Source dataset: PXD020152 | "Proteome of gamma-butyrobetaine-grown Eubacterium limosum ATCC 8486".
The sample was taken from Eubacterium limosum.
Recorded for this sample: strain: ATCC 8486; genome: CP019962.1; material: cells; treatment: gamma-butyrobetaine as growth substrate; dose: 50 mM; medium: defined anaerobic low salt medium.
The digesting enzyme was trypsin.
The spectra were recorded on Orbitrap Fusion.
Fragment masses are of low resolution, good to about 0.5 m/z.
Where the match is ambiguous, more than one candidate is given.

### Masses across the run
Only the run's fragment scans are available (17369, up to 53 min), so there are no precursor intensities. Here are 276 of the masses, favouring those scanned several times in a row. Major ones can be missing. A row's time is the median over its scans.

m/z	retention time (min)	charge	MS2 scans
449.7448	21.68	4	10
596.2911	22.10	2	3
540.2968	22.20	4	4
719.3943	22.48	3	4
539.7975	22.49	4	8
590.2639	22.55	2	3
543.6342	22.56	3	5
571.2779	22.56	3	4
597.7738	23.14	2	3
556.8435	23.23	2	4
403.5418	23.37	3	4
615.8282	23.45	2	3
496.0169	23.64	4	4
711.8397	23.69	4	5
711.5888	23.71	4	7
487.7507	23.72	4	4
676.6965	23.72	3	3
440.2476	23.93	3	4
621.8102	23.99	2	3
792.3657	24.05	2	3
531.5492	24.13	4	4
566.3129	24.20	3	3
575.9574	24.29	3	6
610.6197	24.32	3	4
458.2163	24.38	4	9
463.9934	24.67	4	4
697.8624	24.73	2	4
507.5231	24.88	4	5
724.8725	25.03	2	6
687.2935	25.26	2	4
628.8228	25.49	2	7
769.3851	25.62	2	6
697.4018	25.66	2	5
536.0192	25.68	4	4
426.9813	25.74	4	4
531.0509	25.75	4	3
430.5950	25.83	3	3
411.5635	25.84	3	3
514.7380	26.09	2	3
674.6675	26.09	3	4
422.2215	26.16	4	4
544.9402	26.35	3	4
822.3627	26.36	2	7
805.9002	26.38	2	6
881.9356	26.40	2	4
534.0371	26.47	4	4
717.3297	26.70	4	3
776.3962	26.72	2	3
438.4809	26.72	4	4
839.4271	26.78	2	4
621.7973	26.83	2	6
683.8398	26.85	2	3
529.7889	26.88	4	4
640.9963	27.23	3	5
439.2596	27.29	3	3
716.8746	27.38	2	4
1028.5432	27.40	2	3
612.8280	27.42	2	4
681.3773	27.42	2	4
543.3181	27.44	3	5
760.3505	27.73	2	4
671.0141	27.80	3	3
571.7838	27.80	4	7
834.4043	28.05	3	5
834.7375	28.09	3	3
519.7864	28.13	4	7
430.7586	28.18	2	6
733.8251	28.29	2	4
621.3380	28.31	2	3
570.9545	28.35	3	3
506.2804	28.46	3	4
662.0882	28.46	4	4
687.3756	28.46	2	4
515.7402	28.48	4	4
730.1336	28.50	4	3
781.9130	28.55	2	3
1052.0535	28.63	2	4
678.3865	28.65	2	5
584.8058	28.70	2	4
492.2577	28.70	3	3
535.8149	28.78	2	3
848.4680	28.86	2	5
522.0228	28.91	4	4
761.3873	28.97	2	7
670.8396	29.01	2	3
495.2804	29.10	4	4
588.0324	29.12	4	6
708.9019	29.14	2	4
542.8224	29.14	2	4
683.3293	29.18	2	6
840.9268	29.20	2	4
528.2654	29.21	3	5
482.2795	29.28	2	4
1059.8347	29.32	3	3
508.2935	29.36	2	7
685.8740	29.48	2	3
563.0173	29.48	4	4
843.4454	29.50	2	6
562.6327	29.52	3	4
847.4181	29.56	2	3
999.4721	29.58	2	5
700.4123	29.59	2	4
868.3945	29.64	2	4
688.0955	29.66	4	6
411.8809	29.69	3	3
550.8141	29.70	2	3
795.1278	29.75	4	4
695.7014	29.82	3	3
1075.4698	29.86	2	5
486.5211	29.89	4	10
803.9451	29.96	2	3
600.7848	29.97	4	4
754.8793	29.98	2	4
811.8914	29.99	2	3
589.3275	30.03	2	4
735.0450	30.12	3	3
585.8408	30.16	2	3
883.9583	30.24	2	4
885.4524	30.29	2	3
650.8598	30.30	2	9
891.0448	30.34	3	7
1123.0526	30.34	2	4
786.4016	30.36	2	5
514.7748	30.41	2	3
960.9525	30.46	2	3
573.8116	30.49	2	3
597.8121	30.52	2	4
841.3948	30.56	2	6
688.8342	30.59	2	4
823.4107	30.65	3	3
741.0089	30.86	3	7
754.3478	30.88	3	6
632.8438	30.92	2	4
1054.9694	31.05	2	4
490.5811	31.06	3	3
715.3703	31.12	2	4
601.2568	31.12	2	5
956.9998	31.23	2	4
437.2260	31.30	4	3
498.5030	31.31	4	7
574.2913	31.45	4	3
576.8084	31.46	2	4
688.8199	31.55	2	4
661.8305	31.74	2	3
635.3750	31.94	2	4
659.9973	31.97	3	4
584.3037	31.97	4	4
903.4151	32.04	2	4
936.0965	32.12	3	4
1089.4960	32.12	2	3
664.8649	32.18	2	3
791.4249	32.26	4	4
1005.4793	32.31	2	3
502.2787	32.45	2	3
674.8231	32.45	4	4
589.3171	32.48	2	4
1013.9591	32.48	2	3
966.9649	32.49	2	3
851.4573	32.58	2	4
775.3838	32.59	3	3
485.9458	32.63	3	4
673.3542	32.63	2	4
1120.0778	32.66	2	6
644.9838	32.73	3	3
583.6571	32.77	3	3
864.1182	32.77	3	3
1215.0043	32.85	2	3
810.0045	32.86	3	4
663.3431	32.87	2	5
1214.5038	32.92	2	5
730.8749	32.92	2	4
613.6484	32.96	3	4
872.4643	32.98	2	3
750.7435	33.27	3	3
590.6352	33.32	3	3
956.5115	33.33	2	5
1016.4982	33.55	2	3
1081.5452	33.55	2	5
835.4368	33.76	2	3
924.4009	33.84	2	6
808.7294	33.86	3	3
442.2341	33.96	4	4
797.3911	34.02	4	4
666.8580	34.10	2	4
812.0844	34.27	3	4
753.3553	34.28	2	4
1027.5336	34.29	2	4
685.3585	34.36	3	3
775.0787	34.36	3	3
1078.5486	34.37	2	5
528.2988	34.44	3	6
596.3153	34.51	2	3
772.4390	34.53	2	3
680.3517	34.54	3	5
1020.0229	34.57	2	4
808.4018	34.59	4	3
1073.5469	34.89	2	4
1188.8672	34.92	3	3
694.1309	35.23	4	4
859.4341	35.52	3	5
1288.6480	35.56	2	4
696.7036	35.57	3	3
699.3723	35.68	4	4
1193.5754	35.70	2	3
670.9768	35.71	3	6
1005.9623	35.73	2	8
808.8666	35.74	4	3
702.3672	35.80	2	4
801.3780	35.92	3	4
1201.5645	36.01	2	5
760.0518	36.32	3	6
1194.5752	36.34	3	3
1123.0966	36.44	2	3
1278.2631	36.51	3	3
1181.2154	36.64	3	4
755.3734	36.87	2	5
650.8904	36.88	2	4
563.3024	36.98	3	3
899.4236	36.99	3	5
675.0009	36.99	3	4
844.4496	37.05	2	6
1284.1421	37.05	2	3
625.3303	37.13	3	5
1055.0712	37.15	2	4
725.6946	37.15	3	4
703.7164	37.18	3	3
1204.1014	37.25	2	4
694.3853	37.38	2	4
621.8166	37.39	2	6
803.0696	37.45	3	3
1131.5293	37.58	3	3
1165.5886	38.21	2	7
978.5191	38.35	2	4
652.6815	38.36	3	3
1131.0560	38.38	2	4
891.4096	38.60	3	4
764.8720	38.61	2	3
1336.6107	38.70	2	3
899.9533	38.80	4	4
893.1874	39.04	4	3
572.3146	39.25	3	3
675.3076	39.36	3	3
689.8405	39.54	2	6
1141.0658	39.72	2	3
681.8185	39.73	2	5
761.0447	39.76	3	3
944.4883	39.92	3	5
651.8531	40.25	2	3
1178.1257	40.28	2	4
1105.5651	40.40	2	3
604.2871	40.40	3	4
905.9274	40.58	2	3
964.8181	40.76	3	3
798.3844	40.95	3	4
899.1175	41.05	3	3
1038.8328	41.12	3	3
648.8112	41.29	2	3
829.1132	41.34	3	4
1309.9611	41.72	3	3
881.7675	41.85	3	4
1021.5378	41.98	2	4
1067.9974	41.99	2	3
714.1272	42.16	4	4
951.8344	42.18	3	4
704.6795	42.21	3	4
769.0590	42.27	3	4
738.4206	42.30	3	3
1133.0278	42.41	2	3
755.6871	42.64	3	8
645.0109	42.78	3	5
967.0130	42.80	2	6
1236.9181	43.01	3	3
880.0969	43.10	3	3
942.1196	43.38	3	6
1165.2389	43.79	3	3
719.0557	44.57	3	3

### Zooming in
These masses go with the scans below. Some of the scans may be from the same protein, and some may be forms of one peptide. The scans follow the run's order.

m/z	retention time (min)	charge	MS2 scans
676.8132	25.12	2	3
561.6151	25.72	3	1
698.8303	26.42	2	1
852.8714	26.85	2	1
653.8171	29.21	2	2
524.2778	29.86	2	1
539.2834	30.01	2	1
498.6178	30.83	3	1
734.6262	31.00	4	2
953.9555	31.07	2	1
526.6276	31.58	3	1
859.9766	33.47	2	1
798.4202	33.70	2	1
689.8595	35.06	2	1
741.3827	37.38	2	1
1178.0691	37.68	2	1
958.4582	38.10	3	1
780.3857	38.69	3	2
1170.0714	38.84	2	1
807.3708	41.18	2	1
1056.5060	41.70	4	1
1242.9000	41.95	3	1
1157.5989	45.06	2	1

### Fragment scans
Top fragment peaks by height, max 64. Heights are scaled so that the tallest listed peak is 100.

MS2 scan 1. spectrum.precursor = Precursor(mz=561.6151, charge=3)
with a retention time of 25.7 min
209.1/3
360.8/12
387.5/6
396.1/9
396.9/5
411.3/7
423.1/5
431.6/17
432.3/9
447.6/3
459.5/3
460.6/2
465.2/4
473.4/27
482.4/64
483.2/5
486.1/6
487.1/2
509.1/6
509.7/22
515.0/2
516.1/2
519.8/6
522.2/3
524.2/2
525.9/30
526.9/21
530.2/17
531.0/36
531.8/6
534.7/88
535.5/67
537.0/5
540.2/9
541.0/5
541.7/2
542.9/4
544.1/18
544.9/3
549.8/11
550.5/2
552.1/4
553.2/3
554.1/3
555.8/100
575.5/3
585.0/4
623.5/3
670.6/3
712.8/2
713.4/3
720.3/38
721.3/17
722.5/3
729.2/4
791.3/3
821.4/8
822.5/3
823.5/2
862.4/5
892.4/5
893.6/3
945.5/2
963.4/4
Peak annotations:
mz,ion
524.2,y4
821.4,y7 +TPV
411.3,y7(2+)
892.4,y8 +A
575.5,y10(2+) +WA
209.1,b2 +AH
791.3,b7
396.1,b7(2+)
862.4,b8 +A
431.6,b8(2+)
531.0,b10(2+) +TP
360.8,b6(2+) or y6(2+)
473.4,b9-H2O(2+) or y9-H2O(2+)
482.4,y9(2+) or b9(2+)
720.3,y6 or b6
555.8,p-H2O(3+)
822.5,y7+i
893.6,y8+i
Match: AHHTSWAATPVFTEK
Match confidence: 0.99

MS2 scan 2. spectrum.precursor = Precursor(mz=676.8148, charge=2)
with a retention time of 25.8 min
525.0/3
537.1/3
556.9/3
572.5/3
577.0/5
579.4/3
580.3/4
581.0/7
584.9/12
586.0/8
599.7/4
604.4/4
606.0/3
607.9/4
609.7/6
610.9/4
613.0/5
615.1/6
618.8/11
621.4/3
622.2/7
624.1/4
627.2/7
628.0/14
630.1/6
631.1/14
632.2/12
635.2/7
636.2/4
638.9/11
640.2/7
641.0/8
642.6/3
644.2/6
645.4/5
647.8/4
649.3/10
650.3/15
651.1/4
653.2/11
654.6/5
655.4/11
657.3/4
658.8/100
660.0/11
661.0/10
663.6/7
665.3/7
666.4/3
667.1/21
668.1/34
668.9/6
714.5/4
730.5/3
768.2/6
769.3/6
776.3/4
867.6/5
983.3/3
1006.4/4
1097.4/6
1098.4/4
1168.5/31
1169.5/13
Peak annotations:
mz,ion
638.9,y5
768.2,y6 +E
1168.5,y10
641.0,y11(2+) +I
584.9,b6
1169.5,y10+i
Match: AIADN[Deamidated]VEYEAEK
Match confidence: 0.95

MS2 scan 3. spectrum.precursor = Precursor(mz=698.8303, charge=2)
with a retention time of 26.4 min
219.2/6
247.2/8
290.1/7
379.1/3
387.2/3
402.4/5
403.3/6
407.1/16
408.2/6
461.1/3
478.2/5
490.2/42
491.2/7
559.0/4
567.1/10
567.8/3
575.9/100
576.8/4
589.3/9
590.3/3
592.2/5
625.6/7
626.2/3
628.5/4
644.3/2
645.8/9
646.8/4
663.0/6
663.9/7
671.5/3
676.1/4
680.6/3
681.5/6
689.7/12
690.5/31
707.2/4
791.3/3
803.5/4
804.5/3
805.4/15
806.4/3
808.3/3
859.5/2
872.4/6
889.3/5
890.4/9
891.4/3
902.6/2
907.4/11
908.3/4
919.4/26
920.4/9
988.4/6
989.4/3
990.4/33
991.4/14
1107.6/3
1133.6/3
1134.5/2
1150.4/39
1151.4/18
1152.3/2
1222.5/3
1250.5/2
Peak annotations:
mz,ion
290.1,y2 +DR
490.2,y4 +SL
589.3,y5 +V
805.4,y7 +DT
919.4,y8 +N
990.4,y9 +A
1150.4,y10 +C[Carbamidomethyl]
575.9,y10(2+)
247.2,b2 +FV
407.1,b3 +C[Carbamidomethyl]
478.2,b4 +A
592.2,b5 +N
707.2,b6 +D
808.3,b7 +T
907.4,b8 +V
1107.6,b10 +SL
1222.5,b11 +D
1133.6,y10-NH3
791.3,b7-NH3
889.3,b8-H2O
890.4,b8-NH3
219.2,a2
379.1,a3
689.7,p-H2O(2+)
408.2,b3+i
491.2,y4+i
590.3,y5+i
806.4,y7+i
891.4,b8-NH3+i
908.3,b8+i
920.4,y8+i
991.4,y9+i
1134.5,y10-NH3+i
1151.4,y10+i
Match: FVC[Carbamidomethyl]ANDTVSLDR
Match confidence: 0.99

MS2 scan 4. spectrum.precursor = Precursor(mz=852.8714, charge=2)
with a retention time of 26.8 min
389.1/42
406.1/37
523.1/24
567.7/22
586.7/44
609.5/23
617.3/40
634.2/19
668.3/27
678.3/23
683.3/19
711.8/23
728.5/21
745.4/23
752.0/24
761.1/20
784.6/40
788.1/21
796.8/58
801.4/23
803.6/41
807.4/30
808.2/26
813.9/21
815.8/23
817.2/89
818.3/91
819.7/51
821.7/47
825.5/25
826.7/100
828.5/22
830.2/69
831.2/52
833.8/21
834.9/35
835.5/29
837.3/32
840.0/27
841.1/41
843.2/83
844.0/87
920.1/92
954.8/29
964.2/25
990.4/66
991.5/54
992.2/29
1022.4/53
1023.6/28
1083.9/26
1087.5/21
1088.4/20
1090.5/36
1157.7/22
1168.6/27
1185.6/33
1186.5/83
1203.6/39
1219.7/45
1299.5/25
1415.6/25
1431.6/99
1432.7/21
Peak annotations:
mz,ion
617.3,y5
745.4,y6 +Q
1022.4,y8 +YN
1185.6,y9 +Y
1431.6,y11 +DM
796.8,y12(2+) +C[Carbamidomethyl]
683.3,b5
1088.4,b8 +YNQ
1168.6,y9-NH3
389.1,b3 or y3
1299.5,y10-NH3 or b10-NH3
844.0,p-H2O(2+)
1023.6,y8+i
1432.7,y11+i
Match: IC[Carbamidomethyl]DMYYNQDLNQK
Match confidence: 0.99

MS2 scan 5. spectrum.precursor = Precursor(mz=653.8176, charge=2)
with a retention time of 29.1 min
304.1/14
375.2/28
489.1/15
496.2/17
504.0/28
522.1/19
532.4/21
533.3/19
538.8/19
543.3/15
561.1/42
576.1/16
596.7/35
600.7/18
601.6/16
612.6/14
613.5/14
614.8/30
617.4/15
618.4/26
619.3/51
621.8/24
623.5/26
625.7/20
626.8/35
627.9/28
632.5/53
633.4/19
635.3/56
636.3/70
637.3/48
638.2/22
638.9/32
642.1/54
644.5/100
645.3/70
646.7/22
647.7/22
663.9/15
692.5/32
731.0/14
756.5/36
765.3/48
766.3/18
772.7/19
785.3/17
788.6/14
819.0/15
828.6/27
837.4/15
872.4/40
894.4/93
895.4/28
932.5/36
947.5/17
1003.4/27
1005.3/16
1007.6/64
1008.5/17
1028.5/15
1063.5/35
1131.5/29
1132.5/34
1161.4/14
Peak annotations:
mz,ion
304.1,y2 +ER
375.2,y3 +A
522.1,y4 +F
637.3,y5 +D
765.3,y6 +Q
894.4,y7 +E
1007.6,y8 +I
561.1,y9(2+) +I
618.4,y10(2+) +D
785.3,b7
932.5,b8 +F
1003.4,b9 +A
1132.5,b10 +E
644.5,p-H2O(2+)
638.2,y5+i
766.3,y6+i
895.4,y7+i
1008.5,y8+i
Match: ADIIEQDFAER
Match confidence: 0.99

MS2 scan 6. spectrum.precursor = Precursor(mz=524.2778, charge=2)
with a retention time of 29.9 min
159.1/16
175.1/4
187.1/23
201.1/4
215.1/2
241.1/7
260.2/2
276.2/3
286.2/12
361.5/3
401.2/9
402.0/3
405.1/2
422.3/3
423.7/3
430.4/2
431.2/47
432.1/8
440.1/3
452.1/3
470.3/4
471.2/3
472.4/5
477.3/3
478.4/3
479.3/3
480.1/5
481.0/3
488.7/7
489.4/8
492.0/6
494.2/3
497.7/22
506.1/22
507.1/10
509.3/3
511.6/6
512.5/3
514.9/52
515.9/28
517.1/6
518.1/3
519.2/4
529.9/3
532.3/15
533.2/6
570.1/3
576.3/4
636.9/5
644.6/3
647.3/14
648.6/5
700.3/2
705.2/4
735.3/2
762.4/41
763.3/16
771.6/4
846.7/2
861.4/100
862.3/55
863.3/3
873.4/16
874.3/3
Peak annotations:
mz,ion
175.1,y1 +R
532.3,y4 +PFI
647.3,y5 +D
762.4,y6 +D
861.4,y7 +V
431.2,y7(2+)
187.1,b2 +SV
286.2,b3 +V
401.2,b4 +D
873.4,b8
159.1,a2
514.9,p-H2O(2+)
402.0,b4+i
533.2,y4+i
763.3,y6+i
862.3,y7+i
874.3,b8+i
Match: SVVDDPFIR
Match confidence: 0.99

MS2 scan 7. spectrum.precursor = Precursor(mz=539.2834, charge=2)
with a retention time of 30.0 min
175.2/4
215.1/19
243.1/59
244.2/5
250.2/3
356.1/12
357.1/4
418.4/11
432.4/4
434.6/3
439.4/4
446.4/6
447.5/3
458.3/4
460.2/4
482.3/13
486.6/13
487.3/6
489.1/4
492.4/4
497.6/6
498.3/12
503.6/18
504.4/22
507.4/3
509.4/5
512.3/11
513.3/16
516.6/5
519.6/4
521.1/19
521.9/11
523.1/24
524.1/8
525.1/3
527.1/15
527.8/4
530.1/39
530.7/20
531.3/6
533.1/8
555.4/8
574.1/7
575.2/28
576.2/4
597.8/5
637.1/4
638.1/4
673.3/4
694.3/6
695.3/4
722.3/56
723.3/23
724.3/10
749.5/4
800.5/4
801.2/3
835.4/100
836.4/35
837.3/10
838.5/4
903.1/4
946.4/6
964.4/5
Peak annotations:
mz,ion
175.2,y1 +R
460.2,y4 +DAV
575.2,y5 +D
722.3,y6 +F
835.4,y7 +I
418.4,y7(2+)
964.4,y8 +E
243.1,b2 +IE
356.1,b3 +I
946.4,y8-H2O
215.1,a2
530.1,p-H2O(2+)
357.1,b3+i
576.2,y5+i
723.3,y6+i
836.4,y7+i
Match: IEIFDDAVR
Match confidence: 0.99

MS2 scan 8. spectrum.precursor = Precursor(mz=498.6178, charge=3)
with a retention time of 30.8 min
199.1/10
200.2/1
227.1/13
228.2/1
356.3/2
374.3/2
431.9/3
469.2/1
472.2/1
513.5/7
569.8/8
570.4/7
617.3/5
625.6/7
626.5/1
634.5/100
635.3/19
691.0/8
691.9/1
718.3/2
Peak annotations:
mz,ion
569.8,y10(2+)
634.5,y11(2+) +E
691.0,y12(2+) +I
227.1,b2 +LI
431.9,b7(2+)
199.1,a2
Match: LIEQHKIDVEAAK
Match confidence: 0.80

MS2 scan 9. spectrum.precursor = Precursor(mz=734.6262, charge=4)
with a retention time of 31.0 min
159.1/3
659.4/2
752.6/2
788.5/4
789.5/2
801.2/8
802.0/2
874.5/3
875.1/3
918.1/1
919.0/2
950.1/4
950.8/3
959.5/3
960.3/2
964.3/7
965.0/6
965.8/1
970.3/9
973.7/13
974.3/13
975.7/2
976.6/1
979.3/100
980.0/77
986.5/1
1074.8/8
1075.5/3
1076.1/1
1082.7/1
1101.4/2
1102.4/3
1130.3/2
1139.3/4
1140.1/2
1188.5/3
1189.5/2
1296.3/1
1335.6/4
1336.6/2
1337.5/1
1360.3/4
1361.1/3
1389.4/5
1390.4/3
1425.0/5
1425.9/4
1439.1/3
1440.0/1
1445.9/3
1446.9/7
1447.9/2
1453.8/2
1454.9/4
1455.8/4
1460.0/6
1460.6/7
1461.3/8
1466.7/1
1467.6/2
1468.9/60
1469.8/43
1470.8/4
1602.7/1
Peak annotations: nothing assigned
Match: unassigned

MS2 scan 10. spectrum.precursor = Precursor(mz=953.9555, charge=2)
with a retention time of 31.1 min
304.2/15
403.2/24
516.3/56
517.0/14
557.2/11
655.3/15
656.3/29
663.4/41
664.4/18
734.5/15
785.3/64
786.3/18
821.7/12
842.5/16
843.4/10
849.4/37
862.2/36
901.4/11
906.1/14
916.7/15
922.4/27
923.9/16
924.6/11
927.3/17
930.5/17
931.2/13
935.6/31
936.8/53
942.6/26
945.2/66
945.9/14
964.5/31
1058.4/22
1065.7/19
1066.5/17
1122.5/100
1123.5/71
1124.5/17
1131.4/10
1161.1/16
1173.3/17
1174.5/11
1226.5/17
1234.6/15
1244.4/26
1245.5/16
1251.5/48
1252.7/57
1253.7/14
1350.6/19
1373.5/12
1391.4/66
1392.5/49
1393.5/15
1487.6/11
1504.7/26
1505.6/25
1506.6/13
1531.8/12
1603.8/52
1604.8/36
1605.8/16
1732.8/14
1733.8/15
Peak annotations:
mz,ion
304.2,y2 +ER
403.2,y3 +V
516.3,y4 +L
663.4,y5 +F
734.5,y6 +A
849.4,y7 +D
964.5,y8 +D
1122.5,y10 +GT
1251.5,y11 +E
1350.6,y12 +V
862.2,y15(2+) +QED
557.2,b5
656.3,b6 +V
785.3,b7 +E
842.5,b8 +G
1058.4,b10 +TD
1244.4,b12 +DA
1504.7,b14 +FL
1603.8,b15 +V
1732.8,b16 +E
1234.6,y11-NH3
1226.5,b12-H2O
1373.5,b13-H2O
1487.6,b14-NH3
945.2,p-H2O(2+)
664.4,y5+i
786.3,b7+i
843.4,b8+i
1123.5,y10+i
1245.5,b12+i
1505.6,b14+i
1604.8,b15+i
1733.8,b16+i
Match: AIQEDVEGTDDAFLVER
Match confidence: 0.99

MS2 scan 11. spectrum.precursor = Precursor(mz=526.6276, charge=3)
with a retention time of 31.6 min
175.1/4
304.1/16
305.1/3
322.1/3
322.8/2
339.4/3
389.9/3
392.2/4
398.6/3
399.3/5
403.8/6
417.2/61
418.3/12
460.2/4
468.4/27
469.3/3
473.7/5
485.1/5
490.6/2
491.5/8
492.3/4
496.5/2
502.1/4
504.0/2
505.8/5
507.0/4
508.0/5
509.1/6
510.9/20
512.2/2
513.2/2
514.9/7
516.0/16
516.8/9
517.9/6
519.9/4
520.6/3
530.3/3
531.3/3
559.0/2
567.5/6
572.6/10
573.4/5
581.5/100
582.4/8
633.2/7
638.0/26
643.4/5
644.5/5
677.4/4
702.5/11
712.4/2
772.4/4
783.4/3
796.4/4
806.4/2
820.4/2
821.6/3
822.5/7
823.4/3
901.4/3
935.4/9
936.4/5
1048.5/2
Peak annotations:
mz,ion
175.1,y1 +R
304.1,y2 +E
417.2,y3 +I
530.3,y4 +L
643.4,y5 +I
772.4,y6 +E
901.4,y7 +E
677.4,b6
806.4,b7 +E
403.8,b7(2+)
935.4,b8 +E
468.4,b8(2+)
1048.5,b9 +I
581.5,b10(2+) +L
638.0,b11(2+) +I
702.5,b12(2+) +E
516.0,b9-H2O(2+)
572.6,b10-H2O(2+) or b10-NH3(2+)
418.3,y3+i
936.4,b8+i
Match: QHIQGLEEILIER
Match confidence: 0.99

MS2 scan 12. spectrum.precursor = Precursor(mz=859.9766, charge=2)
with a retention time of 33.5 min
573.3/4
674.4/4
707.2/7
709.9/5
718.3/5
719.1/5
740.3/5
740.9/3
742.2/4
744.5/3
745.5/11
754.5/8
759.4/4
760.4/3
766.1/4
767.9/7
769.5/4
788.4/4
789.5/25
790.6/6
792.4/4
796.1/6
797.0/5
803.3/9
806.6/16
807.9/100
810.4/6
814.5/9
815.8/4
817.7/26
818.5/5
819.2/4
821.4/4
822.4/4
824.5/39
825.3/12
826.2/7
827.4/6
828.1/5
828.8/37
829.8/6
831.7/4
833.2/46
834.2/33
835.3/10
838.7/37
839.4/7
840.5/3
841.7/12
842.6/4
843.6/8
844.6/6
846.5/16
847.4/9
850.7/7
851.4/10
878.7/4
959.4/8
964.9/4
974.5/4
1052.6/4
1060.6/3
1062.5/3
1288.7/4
Peak annotations:
mz,ion
573.3,y5
674.4,y6 +T
745.5,y7 +A
846.5,y8 +T
959.4,y9 +I
1060.6,y10 +T
1288.7,y13 +GGN
824.5,y16(2+) +LVF
974.5,b10
847.4,y8+i
Match: ALVFGGNTITATDIAVR
Match confidence: 0.99

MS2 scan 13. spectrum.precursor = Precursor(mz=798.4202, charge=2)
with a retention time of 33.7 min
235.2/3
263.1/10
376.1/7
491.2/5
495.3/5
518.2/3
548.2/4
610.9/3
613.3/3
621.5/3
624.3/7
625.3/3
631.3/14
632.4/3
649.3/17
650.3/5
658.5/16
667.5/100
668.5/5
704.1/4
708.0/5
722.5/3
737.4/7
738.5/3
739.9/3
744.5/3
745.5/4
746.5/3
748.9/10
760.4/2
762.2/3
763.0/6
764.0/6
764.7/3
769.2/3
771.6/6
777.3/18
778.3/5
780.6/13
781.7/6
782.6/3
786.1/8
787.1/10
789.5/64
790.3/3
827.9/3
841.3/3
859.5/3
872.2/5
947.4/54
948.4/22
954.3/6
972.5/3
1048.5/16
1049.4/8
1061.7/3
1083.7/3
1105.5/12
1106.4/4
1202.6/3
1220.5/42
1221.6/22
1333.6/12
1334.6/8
Peak annotations:
mz,ion
495.3,y4
624.3,y5 +E
737.4,y6 +L
947.4,y8 +PL
1048.5,y9 +T
1105.5,y10 +G
1220.5,y11 +N[Deamidated]
610.9,y11(2+)
1333.6,y12 +L
667.5,y12(2+)
748.9,y13(2+) +Y
263.1,b2 +VY
376.1,b3 +L
491.2,b4 +N[Deamidated]
548.2,b5 +G
649.3,b6 +T
859.5,b8 +PL
972.5,b9 +L
1202.6,y11-H2O
658.5,y12-H2O(2+)
631.3,b6-H2O
841.3,b8-H2O
235.2,a2
789.5,p-H2O(2+)
625.3,y5+i
650.3,b6+i
738.5,y6+i
948.4,y8+i
1049.4,y9+i
1106.4,y10+i
1221.6,y11+i
1334.6,y12+i
Match: VYLN[Deamidated]GTPLLENSFK
Match confidence: 0.99

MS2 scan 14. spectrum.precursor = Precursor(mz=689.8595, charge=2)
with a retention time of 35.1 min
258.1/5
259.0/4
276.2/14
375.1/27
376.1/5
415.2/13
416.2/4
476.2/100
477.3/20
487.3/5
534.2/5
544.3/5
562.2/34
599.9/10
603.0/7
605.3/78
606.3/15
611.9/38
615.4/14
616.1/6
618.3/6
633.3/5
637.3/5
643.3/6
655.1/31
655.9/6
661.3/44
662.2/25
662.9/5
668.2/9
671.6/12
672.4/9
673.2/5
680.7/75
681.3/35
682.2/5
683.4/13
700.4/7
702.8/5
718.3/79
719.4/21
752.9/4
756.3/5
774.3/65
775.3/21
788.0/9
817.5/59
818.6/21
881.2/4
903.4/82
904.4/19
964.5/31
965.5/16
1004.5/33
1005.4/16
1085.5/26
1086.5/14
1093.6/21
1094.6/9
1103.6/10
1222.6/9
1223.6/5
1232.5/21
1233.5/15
Peak annotations:
mz,ion
276.2,y2 +EK
375.1,y3 +V
476.2,y4 +T
605.3,y5 +E
718.3,y6 +L
817.5,y7 +V
964.5,y8 +F
1093.6,y9 +E
1222.6,y10 +E
611.9,y10(2+)
415.2,b4
562.2,b5 +F
661.3,b6 +V
774.3,b7 +L
903.4,b8 +E
1004.5,b9 +T
1103.6,b10 +V
1232.5,b11 +E
700.4,y6-H2O
544.3,b5-H2O
643.3,b6-H2O
756.3,b7-H2O
1085.5,b10-H2O
534.2,a5
633.3,a6
680.7,p-H2O(2+)
376.1,y3+i
416.2,b4+i
477.3,y4+i
606.3,y5+i
662.2,b6+i
719.4,y6+i
775.3,b7+i
818.6,y7+i
904.4,b8+i
965.5,y8+i
1005.4,b9+i
1086.5,b10-H2O+i
1094.6,y9+i
1223.6,y10+i
1233.5,b11+i
Match: GVEEFVLETVEK
Match confidence: 0.99

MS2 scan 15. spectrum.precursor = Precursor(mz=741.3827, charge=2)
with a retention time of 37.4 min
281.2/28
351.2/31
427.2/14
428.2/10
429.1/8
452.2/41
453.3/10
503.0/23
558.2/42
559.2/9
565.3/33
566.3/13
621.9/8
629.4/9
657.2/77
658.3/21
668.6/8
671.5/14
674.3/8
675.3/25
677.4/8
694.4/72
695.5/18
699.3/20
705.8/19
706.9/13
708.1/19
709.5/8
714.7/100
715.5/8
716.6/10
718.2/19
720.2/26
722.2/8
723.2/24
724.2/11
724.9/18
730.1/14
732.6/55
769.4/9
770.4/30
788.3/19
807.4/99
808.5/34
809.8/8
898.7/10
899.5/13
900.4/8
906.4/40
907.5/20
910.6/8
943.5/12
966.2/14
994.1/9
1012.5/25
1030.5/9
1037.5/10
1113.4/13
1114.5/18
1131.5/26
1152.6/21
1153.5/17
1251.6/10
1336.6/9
Peak annotations:
mz,ion
351.2,y3 +GFK
452.2,y4 +T
565.3,y5 +I
694.4,y6 +E
807.4,y7 +L
906.4,y8 +V
1037.5,y9 +M
1152.6,y10 +D
1251.6,y11 +V
675.3,b6
788.3,b7 +L
1030.5,b9 +EI
1131.5,b10 +T
427.2,b4-H2O
558.2,b5-H2O
657.2,b6-H2O
770.4,b7-H2O
899.5,b8-H2O
1012.5,b9-H2O
732.6,p-H2O(2+)
453.3,y4+i
559.2,b5-H2O+i
566.3,y5+i
658.3,b6-H2O+i
695.5,y6+i
808.5,y7+i
907.5,y8+i
1153.5,y10+i
Match: ETVDMVLEITGFK
Match confidence: 0.99

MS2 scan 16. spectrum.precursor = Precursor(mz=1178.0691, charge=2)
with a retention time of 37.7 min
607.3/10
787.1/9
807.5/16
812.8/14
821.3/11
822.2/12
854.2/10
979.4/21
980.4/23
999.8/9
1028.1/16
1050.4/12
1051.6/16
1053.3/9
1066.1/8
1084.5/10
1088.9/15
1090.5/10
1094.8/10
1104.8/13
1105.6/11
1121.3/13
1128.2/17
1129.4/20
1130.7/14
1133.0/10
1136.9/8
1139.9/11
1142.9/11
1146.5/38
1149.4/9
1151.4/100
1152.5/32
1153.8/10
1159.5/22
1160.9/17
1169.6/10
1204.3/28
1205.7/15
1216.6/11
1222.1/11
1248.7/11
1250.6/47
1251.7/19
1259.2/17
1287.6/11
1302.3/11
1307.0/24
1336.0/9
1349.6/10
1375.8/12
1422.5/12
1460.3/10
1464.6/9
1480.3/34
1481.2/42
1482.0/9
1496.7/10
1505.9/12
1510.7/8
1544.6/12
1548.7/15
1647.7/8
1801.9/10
Peak annotations:
mz,ion
607.3,y5
807.5,y7 +VT
979.4,y9 +GD
1050.4,y10 +A
1151.4,y11 +T
1250.6,y12 +V
1349.6,y13 +V
1464.6,y14 +D
1104.8,y21(2+)
1204.3,b11
1548.7,b15
1647.7,b16 +V
1287.6,b12-H2O
1801.9,b18-H2O
1152.5,y11+i
1251.7,y12+i
Match: M[Oxidation]GLEVEESDVVTAGDVTAEFLK
Match confidence: 0.90

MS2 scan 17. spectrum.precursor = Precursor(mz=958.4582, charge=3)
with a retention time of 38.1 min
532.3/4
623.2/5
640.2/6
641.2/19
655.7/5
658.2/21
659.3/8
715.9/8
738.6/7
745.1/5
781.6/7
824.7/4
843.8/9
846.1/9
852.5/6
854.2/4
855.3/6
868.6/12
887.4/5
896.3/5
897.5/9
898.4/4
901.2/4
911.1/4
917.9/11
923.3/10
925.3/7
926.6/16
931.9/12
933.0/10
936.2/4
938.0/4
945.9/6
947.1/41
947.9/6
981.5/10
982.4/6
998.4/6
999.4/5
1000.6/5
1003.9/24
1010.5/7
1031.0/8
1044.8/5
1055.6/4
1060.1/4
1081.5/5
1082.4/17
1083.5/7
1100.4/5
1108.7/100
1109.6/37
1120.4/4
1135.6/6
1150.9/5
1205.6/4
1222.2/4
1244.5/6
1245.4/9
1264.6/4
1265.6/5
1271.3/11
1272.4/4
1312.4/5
Peak annotations:
mz,ion
1244.5,y10
715.9,y12(2+) +N[Deamidated]A
846.1,y14(2+) +EM
947.1,y16(2+) +TT
1003.9,y17(2+) +I
1060.1,y18(2+) +I
1108.7,y19(2+) +P
1222.2,y21(2+) +NI
658.2,b6
868.6,b8 +PI
981.5,b9 +I
1082.4,b10 +T
1271.3,b22(2+)
641.2,b6-NH3
659.3,b6+i
982.4,b9+i
1083.5,b10+i
Match: ATEENIPIITTEMN[Deamidated]AYQVC[Carbamidomethyl]TFLGEK
Match confidence: 0.70
Not ruled out: ATEENIPIITTEMNAYQ[Deamidated]VC[Carbamidomethyl]TFLGEK (0.20)
These differ only in where the modification sits.

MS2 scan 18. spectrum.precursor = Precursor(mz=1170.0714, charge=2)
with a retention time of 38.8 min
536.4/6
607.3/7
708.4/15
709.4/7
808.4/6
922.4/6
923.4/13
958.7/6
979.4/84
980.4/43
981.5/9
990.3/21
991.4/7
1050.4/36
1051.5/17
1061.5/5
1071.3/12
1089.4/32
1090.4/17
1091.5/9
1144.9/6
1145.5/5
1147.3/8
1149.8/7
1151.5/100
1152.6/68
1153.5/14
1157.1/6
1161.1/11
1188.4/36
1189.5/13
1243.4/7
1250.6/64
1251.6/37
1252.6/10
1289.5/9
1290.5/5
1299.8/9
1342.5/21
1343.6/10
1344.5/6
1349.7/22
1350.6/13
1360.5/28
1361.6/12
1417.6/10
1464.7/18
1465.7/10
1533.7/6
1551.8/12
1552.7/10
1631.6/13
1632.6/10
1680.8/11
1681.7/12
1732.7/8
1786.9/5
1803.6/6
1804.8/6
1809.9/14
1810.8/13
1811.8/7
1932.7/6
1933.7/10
Against scan 16, this peptide measures about 16.00 Da lighter. Shared peaks include that scan's y5, y9, y10, y11, y12, y13 and y14. Moved by the same mass: scan 16's b11 to 1188.4, b16 to 1631.6.
Peak annotations:
mz,ion
536.4,y4
607.3,y5 +A
708.4,y6 +T
922.4,y8 +DV
979.4,y9 +G
1050.4,y10 +A
1151.5,y11 +T
1250.6,y12 +V
1349.7,y13 +V
1464.7,y14 +D
1551.8,y15 +S
1680.8,y16 +E
1809.9,y17 +E
990.3,b9
1089.4,b10 +V
1188.4,b11 +V
1289.5,b12 +T
1360.5,b13 +A
1417.6,b14 +G
1631.6,b16 +DV
1732.7,b17 +T
1803.6,b18 +A
1932.7,b19 +E
1533.7,y15-H2O
1071.3,b10-H2O
1342.5,b13-H2O
1061.5,a10
1161.1,p-H2O(2+)
709.4,y6+i
980.4,y9+i
991.4,b9+i
1051.5,y10+i
1090.4,b10+i
1152.6,y11+i
1189.5,b11+i
1251.6,y12+i
1290.5,b12+i
1343.6,b13-H2O+i
1350.6,y13+i
1361.6,b13+i
1465.7,y14+i
1552.7,y15+i
1632.6,b16+i
1681.7,y16+i
1804.8,b18+i
1810.8,y17+i
Match: MGLEVEESDVVTAGDVTAEFLK
Match confidence: 0.99

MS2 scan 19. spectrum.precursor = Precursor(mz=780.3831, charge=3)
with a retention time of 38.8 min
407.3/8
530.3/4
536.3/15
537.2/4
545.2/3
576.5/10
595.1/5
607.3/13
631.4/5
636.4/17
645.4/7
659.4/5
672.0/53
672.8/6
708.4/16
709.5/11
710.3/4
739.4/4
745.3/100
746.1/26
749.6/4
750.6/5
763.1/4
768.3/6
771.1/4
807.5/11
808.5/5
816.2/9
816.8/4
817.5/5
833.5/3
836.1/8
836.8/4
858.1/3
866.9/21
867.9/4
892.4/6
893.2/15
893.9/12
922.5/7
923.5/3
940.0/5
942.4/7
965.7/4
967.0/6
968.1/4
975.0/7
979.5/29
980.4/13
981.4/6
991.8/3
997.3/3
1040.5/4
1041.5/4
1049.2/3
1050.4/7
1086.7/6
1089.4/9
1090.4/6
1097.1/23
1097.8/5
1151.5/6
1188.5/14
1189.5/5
The same neutral mass as scan 18, at another charge and at about the same time. The peaks in common include that scan's b10, b11, y4, y5, y6, y8, y9 and y11.
Peak annotations:
mz,ion
407.3,y3 +FLK
536.3,y4 +E
607.3,y5 +A
708.4,y6 +T
922.5,y8 +DV
979.5,y9 +G
1151.5,y11 +TA
576.5,y11(2+)
530.3,b5
659.4,b6 +E
1089.4,b10
1188.5,b11 +V
645.4,b12(2+) +T
816.2,b16(2+)
866.9,b17(2+) +T
967.0,b19(2+) +AE
1040.5,b20(2+) +F
1097.1,b21(2+) +L
636.4,b12-H2O(2+)
672.0,b13-H2O(2+)
807.5,y7 or b16-H2O(2+)
537.2,y4+i
923.5,y8+i
980.4,y9+i
1090.4,b10+i
1189.5,b11+i
Match: MGLEVEESDVVTAGDVTAEFLK
Match confidence: 0.99

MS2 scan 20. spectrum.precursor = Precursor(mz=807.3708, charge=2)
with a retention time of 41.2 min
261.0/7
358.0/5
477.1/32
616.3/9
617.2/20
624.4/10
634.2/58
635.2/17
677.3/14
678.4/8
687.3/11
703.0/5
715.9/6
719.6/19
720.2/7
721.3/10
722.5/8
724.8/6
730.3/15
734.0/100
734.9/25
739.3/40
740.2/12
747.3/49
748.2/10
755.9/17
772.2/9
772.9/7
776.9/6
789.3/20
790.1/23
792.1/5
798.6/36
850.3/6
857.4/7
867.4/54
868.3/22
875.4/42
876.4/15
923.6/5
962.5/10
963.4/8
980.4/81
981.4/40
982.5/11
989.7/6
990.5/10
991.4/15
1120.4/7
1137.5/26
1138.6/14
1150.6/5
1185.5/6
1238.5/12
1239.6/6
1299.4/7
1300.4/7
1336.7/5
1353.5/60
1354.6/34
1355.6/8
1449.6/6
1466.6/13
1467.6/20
Peak annotations:
mz,ion
261.0,y2 +LE
477.1,y4 +TD
739.3,y6 +DF
867.4,y7 +Q
980.4,y8 +I
1299.4,y11 +DGF
634.2,b6
747.3,b7 +I
875.4,b8 +Q
990.5,b9 +D
1137.5,b10 +F
1238.5,b11 +T
1353.5,b12 +D
1466.6,b13 +L
358.0,y3-H2O
721.3,y6-H2O
850.3,y7-NH3
616.3,b6-H2O
617.2,b6-NH3
730.3,b7-NH3
857.4,b8-H2O
1120.4,b10-NH3
1449.6,b13-NH3
962.5,y8-H2O or a9
798.6,p-H2O(2+)
635.2,b6+i
740.2,y6+i
748.2,b7+i
868.3,y7+i
876.4,b8+i
981.4,y8+i
1138.6,b10+i
1239.6,b11+i
1300.4,y11+i
1354.6,b12+i
Match: NLSDGFIQDFTDLE
Match confidence: 0.99

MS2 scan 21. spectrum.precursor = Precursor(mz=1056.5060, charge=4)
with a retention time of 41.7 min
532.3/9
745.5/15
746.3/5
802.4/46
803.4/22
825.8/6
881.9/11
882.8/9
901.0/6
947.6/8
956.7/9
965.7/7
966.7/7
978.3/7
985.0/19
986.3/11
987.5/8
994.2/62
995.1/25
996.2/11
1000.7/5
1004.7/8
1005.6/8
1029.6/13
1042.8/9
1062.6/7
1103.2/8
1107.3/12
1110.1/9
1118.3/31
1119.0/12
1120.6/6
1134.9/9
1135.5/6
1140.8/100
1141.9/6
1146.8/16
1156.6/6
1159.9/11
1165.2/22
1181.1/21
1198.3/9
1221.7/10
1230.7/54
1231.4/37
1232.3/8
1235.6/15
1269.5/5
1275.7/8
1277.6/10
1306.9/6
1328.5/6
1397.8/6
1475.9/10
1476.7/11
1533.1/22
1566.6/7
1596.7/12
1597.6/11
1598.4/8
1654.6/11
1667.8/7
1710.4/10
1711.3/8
Peak annotations: nothing assigned
Match: no confident match

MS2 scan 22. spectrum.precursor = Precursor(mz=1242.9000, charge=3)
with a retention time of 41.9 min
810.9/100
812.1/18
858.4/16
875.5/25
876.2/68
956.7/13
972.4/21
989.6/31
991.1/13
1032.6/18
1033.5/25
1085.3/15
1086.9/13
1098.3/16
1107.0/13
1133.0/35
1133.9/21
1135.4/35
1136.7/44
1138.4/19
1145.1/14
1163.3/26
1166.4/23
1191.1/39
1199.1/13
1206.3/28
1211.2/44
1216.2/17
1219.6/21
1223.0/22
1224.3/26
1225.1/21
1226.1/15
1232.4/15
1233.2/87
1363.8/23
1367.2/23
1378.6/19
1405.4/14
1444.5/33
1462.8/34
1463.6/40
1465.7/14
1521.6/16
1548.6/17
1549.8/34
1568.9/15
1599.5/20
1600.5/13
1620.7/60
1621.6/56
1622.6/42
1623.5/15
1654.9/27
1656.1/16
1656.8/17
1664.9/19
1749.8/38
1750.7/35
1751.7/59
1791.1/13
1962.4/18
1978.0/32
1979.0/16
Peak annotations:
mz,ion
972.4,y8
1135.4,y9 +Y
1620.7,y13
810.9,y13(2+)
1749.8,y14 +E
1133.0,y19(2+)
1233.2,y21(2+) +TV
1548.6,y27(2+)
1599.5,y28(2+) +T
1656.1,y29(2+) +L
1363.8,b13
1462.8,b14 +V
1978.0,b19
1791.1,b32(2+)
1224.3,y21-H2O(2+)
875.5,b17(2+) or y14(2+)
989.6,y16(2+) or b19(2+)
1621.6,y13+i
1750.7,y14+i
1979.0,b19+i
Match: GFLVLTGEADMQTVAESEVEPDC[Carbamidomethyl]IYDSLYEMSK
Match confidence: 0.90

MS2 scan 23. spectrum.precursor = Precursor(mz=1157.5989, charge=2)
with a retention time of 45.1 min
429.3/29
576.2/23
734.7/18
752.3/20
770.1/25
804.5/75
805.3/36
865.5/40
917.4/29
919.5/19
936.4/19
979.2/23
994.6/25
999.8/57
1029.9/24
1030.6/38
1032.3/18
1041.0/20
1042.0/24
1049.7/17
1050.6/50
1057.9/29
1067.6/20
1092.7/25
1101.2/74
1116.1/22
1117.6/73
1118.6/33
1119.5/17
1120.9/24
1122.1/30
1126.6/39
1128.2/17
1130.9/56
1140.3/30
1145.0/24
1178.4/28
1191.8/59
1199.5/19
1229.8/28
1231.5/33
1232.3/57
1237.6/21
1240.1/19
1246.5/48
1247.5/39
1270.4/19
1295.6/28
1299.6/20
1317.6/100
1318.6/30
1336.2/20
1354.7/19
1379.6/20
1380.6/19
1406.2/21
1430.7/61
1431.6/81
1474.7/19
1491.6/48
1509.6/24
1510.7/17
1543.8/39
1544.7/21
Peak annotations:
mz,ion
429.3,y4
576.2,y5 +F
804.5,y7 +DL
917.4,y8 +I
1030.6,y9 +L
1117.6,y10 +S
1246.5,y11 +E
1317.6,y12 +A
1430.7,y13 +I
1543.8,y14 +I
999.8,y18(2+)
770.1,b7
1067.6,b10 +IIA
1509.6,b14
1299.6,y12-H2O
752.3,b7-H2O
865.5,b8-H2O
805.3,y7+i
1118.6,y10+i
1247.5,y11+i
1318.6,y12+i
1510.7,b14+i
1544.7,y14+i
Match: ITTPEDLIIAESLIDLFSGEH as its M+1 isotope
Match confidence: 0.99

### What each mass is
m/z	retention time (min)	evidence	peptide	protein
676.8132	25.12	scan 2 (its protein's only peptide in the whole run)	AIADN[Deamidated]VEYEAEK	rsfS (rests on one peptide)
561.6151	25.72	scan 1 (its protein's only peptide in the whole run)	AHHTSWAATPVFTEK	asparaginase (A0AAC9QR54) (rests on one peptide)
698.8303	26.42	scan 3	FVC[Carbamidomethyl]ANDTVSLDR	AraC family transcriptional regulator (A0AAC9W3L9)
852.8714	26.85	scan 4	IC[Carbamidomethyl]DMYYNQDLNQK	Transcriptional regulator (A0AAC9QS59)
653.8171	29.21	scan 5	ADIIEQDFAER	Hydantoinase subunit beta (A0AAC9QX48)
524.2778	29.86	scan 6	SVVDDPFIR	Fumarate hydratase (A0ABT5UM97)
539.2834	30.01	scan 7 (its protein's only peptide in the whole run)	IEIFDDAVR	Uroporphyrinogen decarboxylase (URO-D) domain-containing protein (A0AAC9QV62) (rests on one peptide)
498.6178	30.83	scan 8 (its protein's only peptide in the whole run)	LIEQHKIDVEAAK (uncertain)	Gram-positive cocci surface proteins LPxTG domain-containing protein (A0AAC9QWD2), if the peptide is right (rests on one peptide)
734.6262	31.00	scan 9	not assigned	-
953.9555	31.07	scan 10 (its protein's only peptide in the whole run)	AIQEDVEGTDDAFLVER	ispD (rests on one peptide)
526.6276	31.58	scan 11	QHIQGLEEILIER	Fumarate hydratase (A0ABT5UM97)
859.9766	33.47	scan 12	ALVFGGNTITATDIAVR	Hydantoinase subunit beta (A0AAC9QX48)
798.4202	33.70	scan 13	VYLN[Deamidated]GTPLLENSFK	HAD family hydrolase (A0AAC9QSC1)
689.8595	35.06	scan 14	GVEEFVLETVEK	Fumarate hydratase (A0ABT5UM97)
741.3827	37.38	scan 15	ETVDMVLEITGFK	HAD family hydrolase (A0AAC9QSC1)
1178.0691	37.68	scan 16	M[Oxidation]GLEVEESDVVTAGDVTAEFLK	HAD family hydrolase (A0AAC9QSC1)
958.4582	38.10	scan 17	ATEENIPIITTEMN[Deamidated]AYQVC[Carbamidomethyl]TFLGEK (site uncertain)	AraC family transcriptional regulator (A0AAC9W3L9)
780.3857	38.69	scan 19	MGLEVEESDVVTAGDVTAEFLK	HAD family hydrolase (A0AAC9QSC1)
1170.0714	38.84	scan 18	MGLEVEESDVVTAGDVTAEFLK	HAD family hydrolase (A0AAC9QSC1)
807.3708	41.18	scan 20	NLSDGFIQDFTDLE	Uncharacterized protein (A0AAC9QT39)
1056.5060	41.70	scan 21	not assigned	-
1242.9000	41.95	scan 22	GFLVLTGEADMQTVAESEVEPDC[Carbamidomethyl]IYDSLYEMSK	HAD family hydrolase (A0AAC9QSC1)
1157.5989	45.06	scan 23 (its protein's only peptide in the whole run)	ITTPEDLIIAESLIDLFSGEH as its M+1 isotope	ispD (rests on one peptide)

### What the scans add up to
- Scans 3 and 17: 2 peptides of AraC family transcriptional regulator (B2M23_11905, A0AAC9W3L9). These scans cover residues 12-23 and 84-108 of its 110 residues.
- Scans 5 and 12: 2 peptides of Hydantoinase subunit beta (B2M23_18495, A0AAC9QX48). These scans cover residues 344-360 and 372-382 of its 515 residues.
- Scans 6, 11 and 14: 3 peptides of Fumarate hydratase (PTZ04_02100, A0ABT5UM97). These scans cover residues 109-117, 166-177 and 218-230 of its 280 residues.
- Scans 10 and 23: 2 peptides of 2-C-methyl-D-erythritol 4-phosphate cytidylyltransferase (ispD, A0A6N3CEH7). These scans cover residues 192-208 and 225-245 of its 245 residues.
- Scans 13, 15, 16, 18, 19 and 22: 4 peptides of HAD family hydrolase (B2M23_04040, A0AAC9QSC1). These scans cover residues 68-89, 97-110, 193-205 and 230-262 of its 264 residues.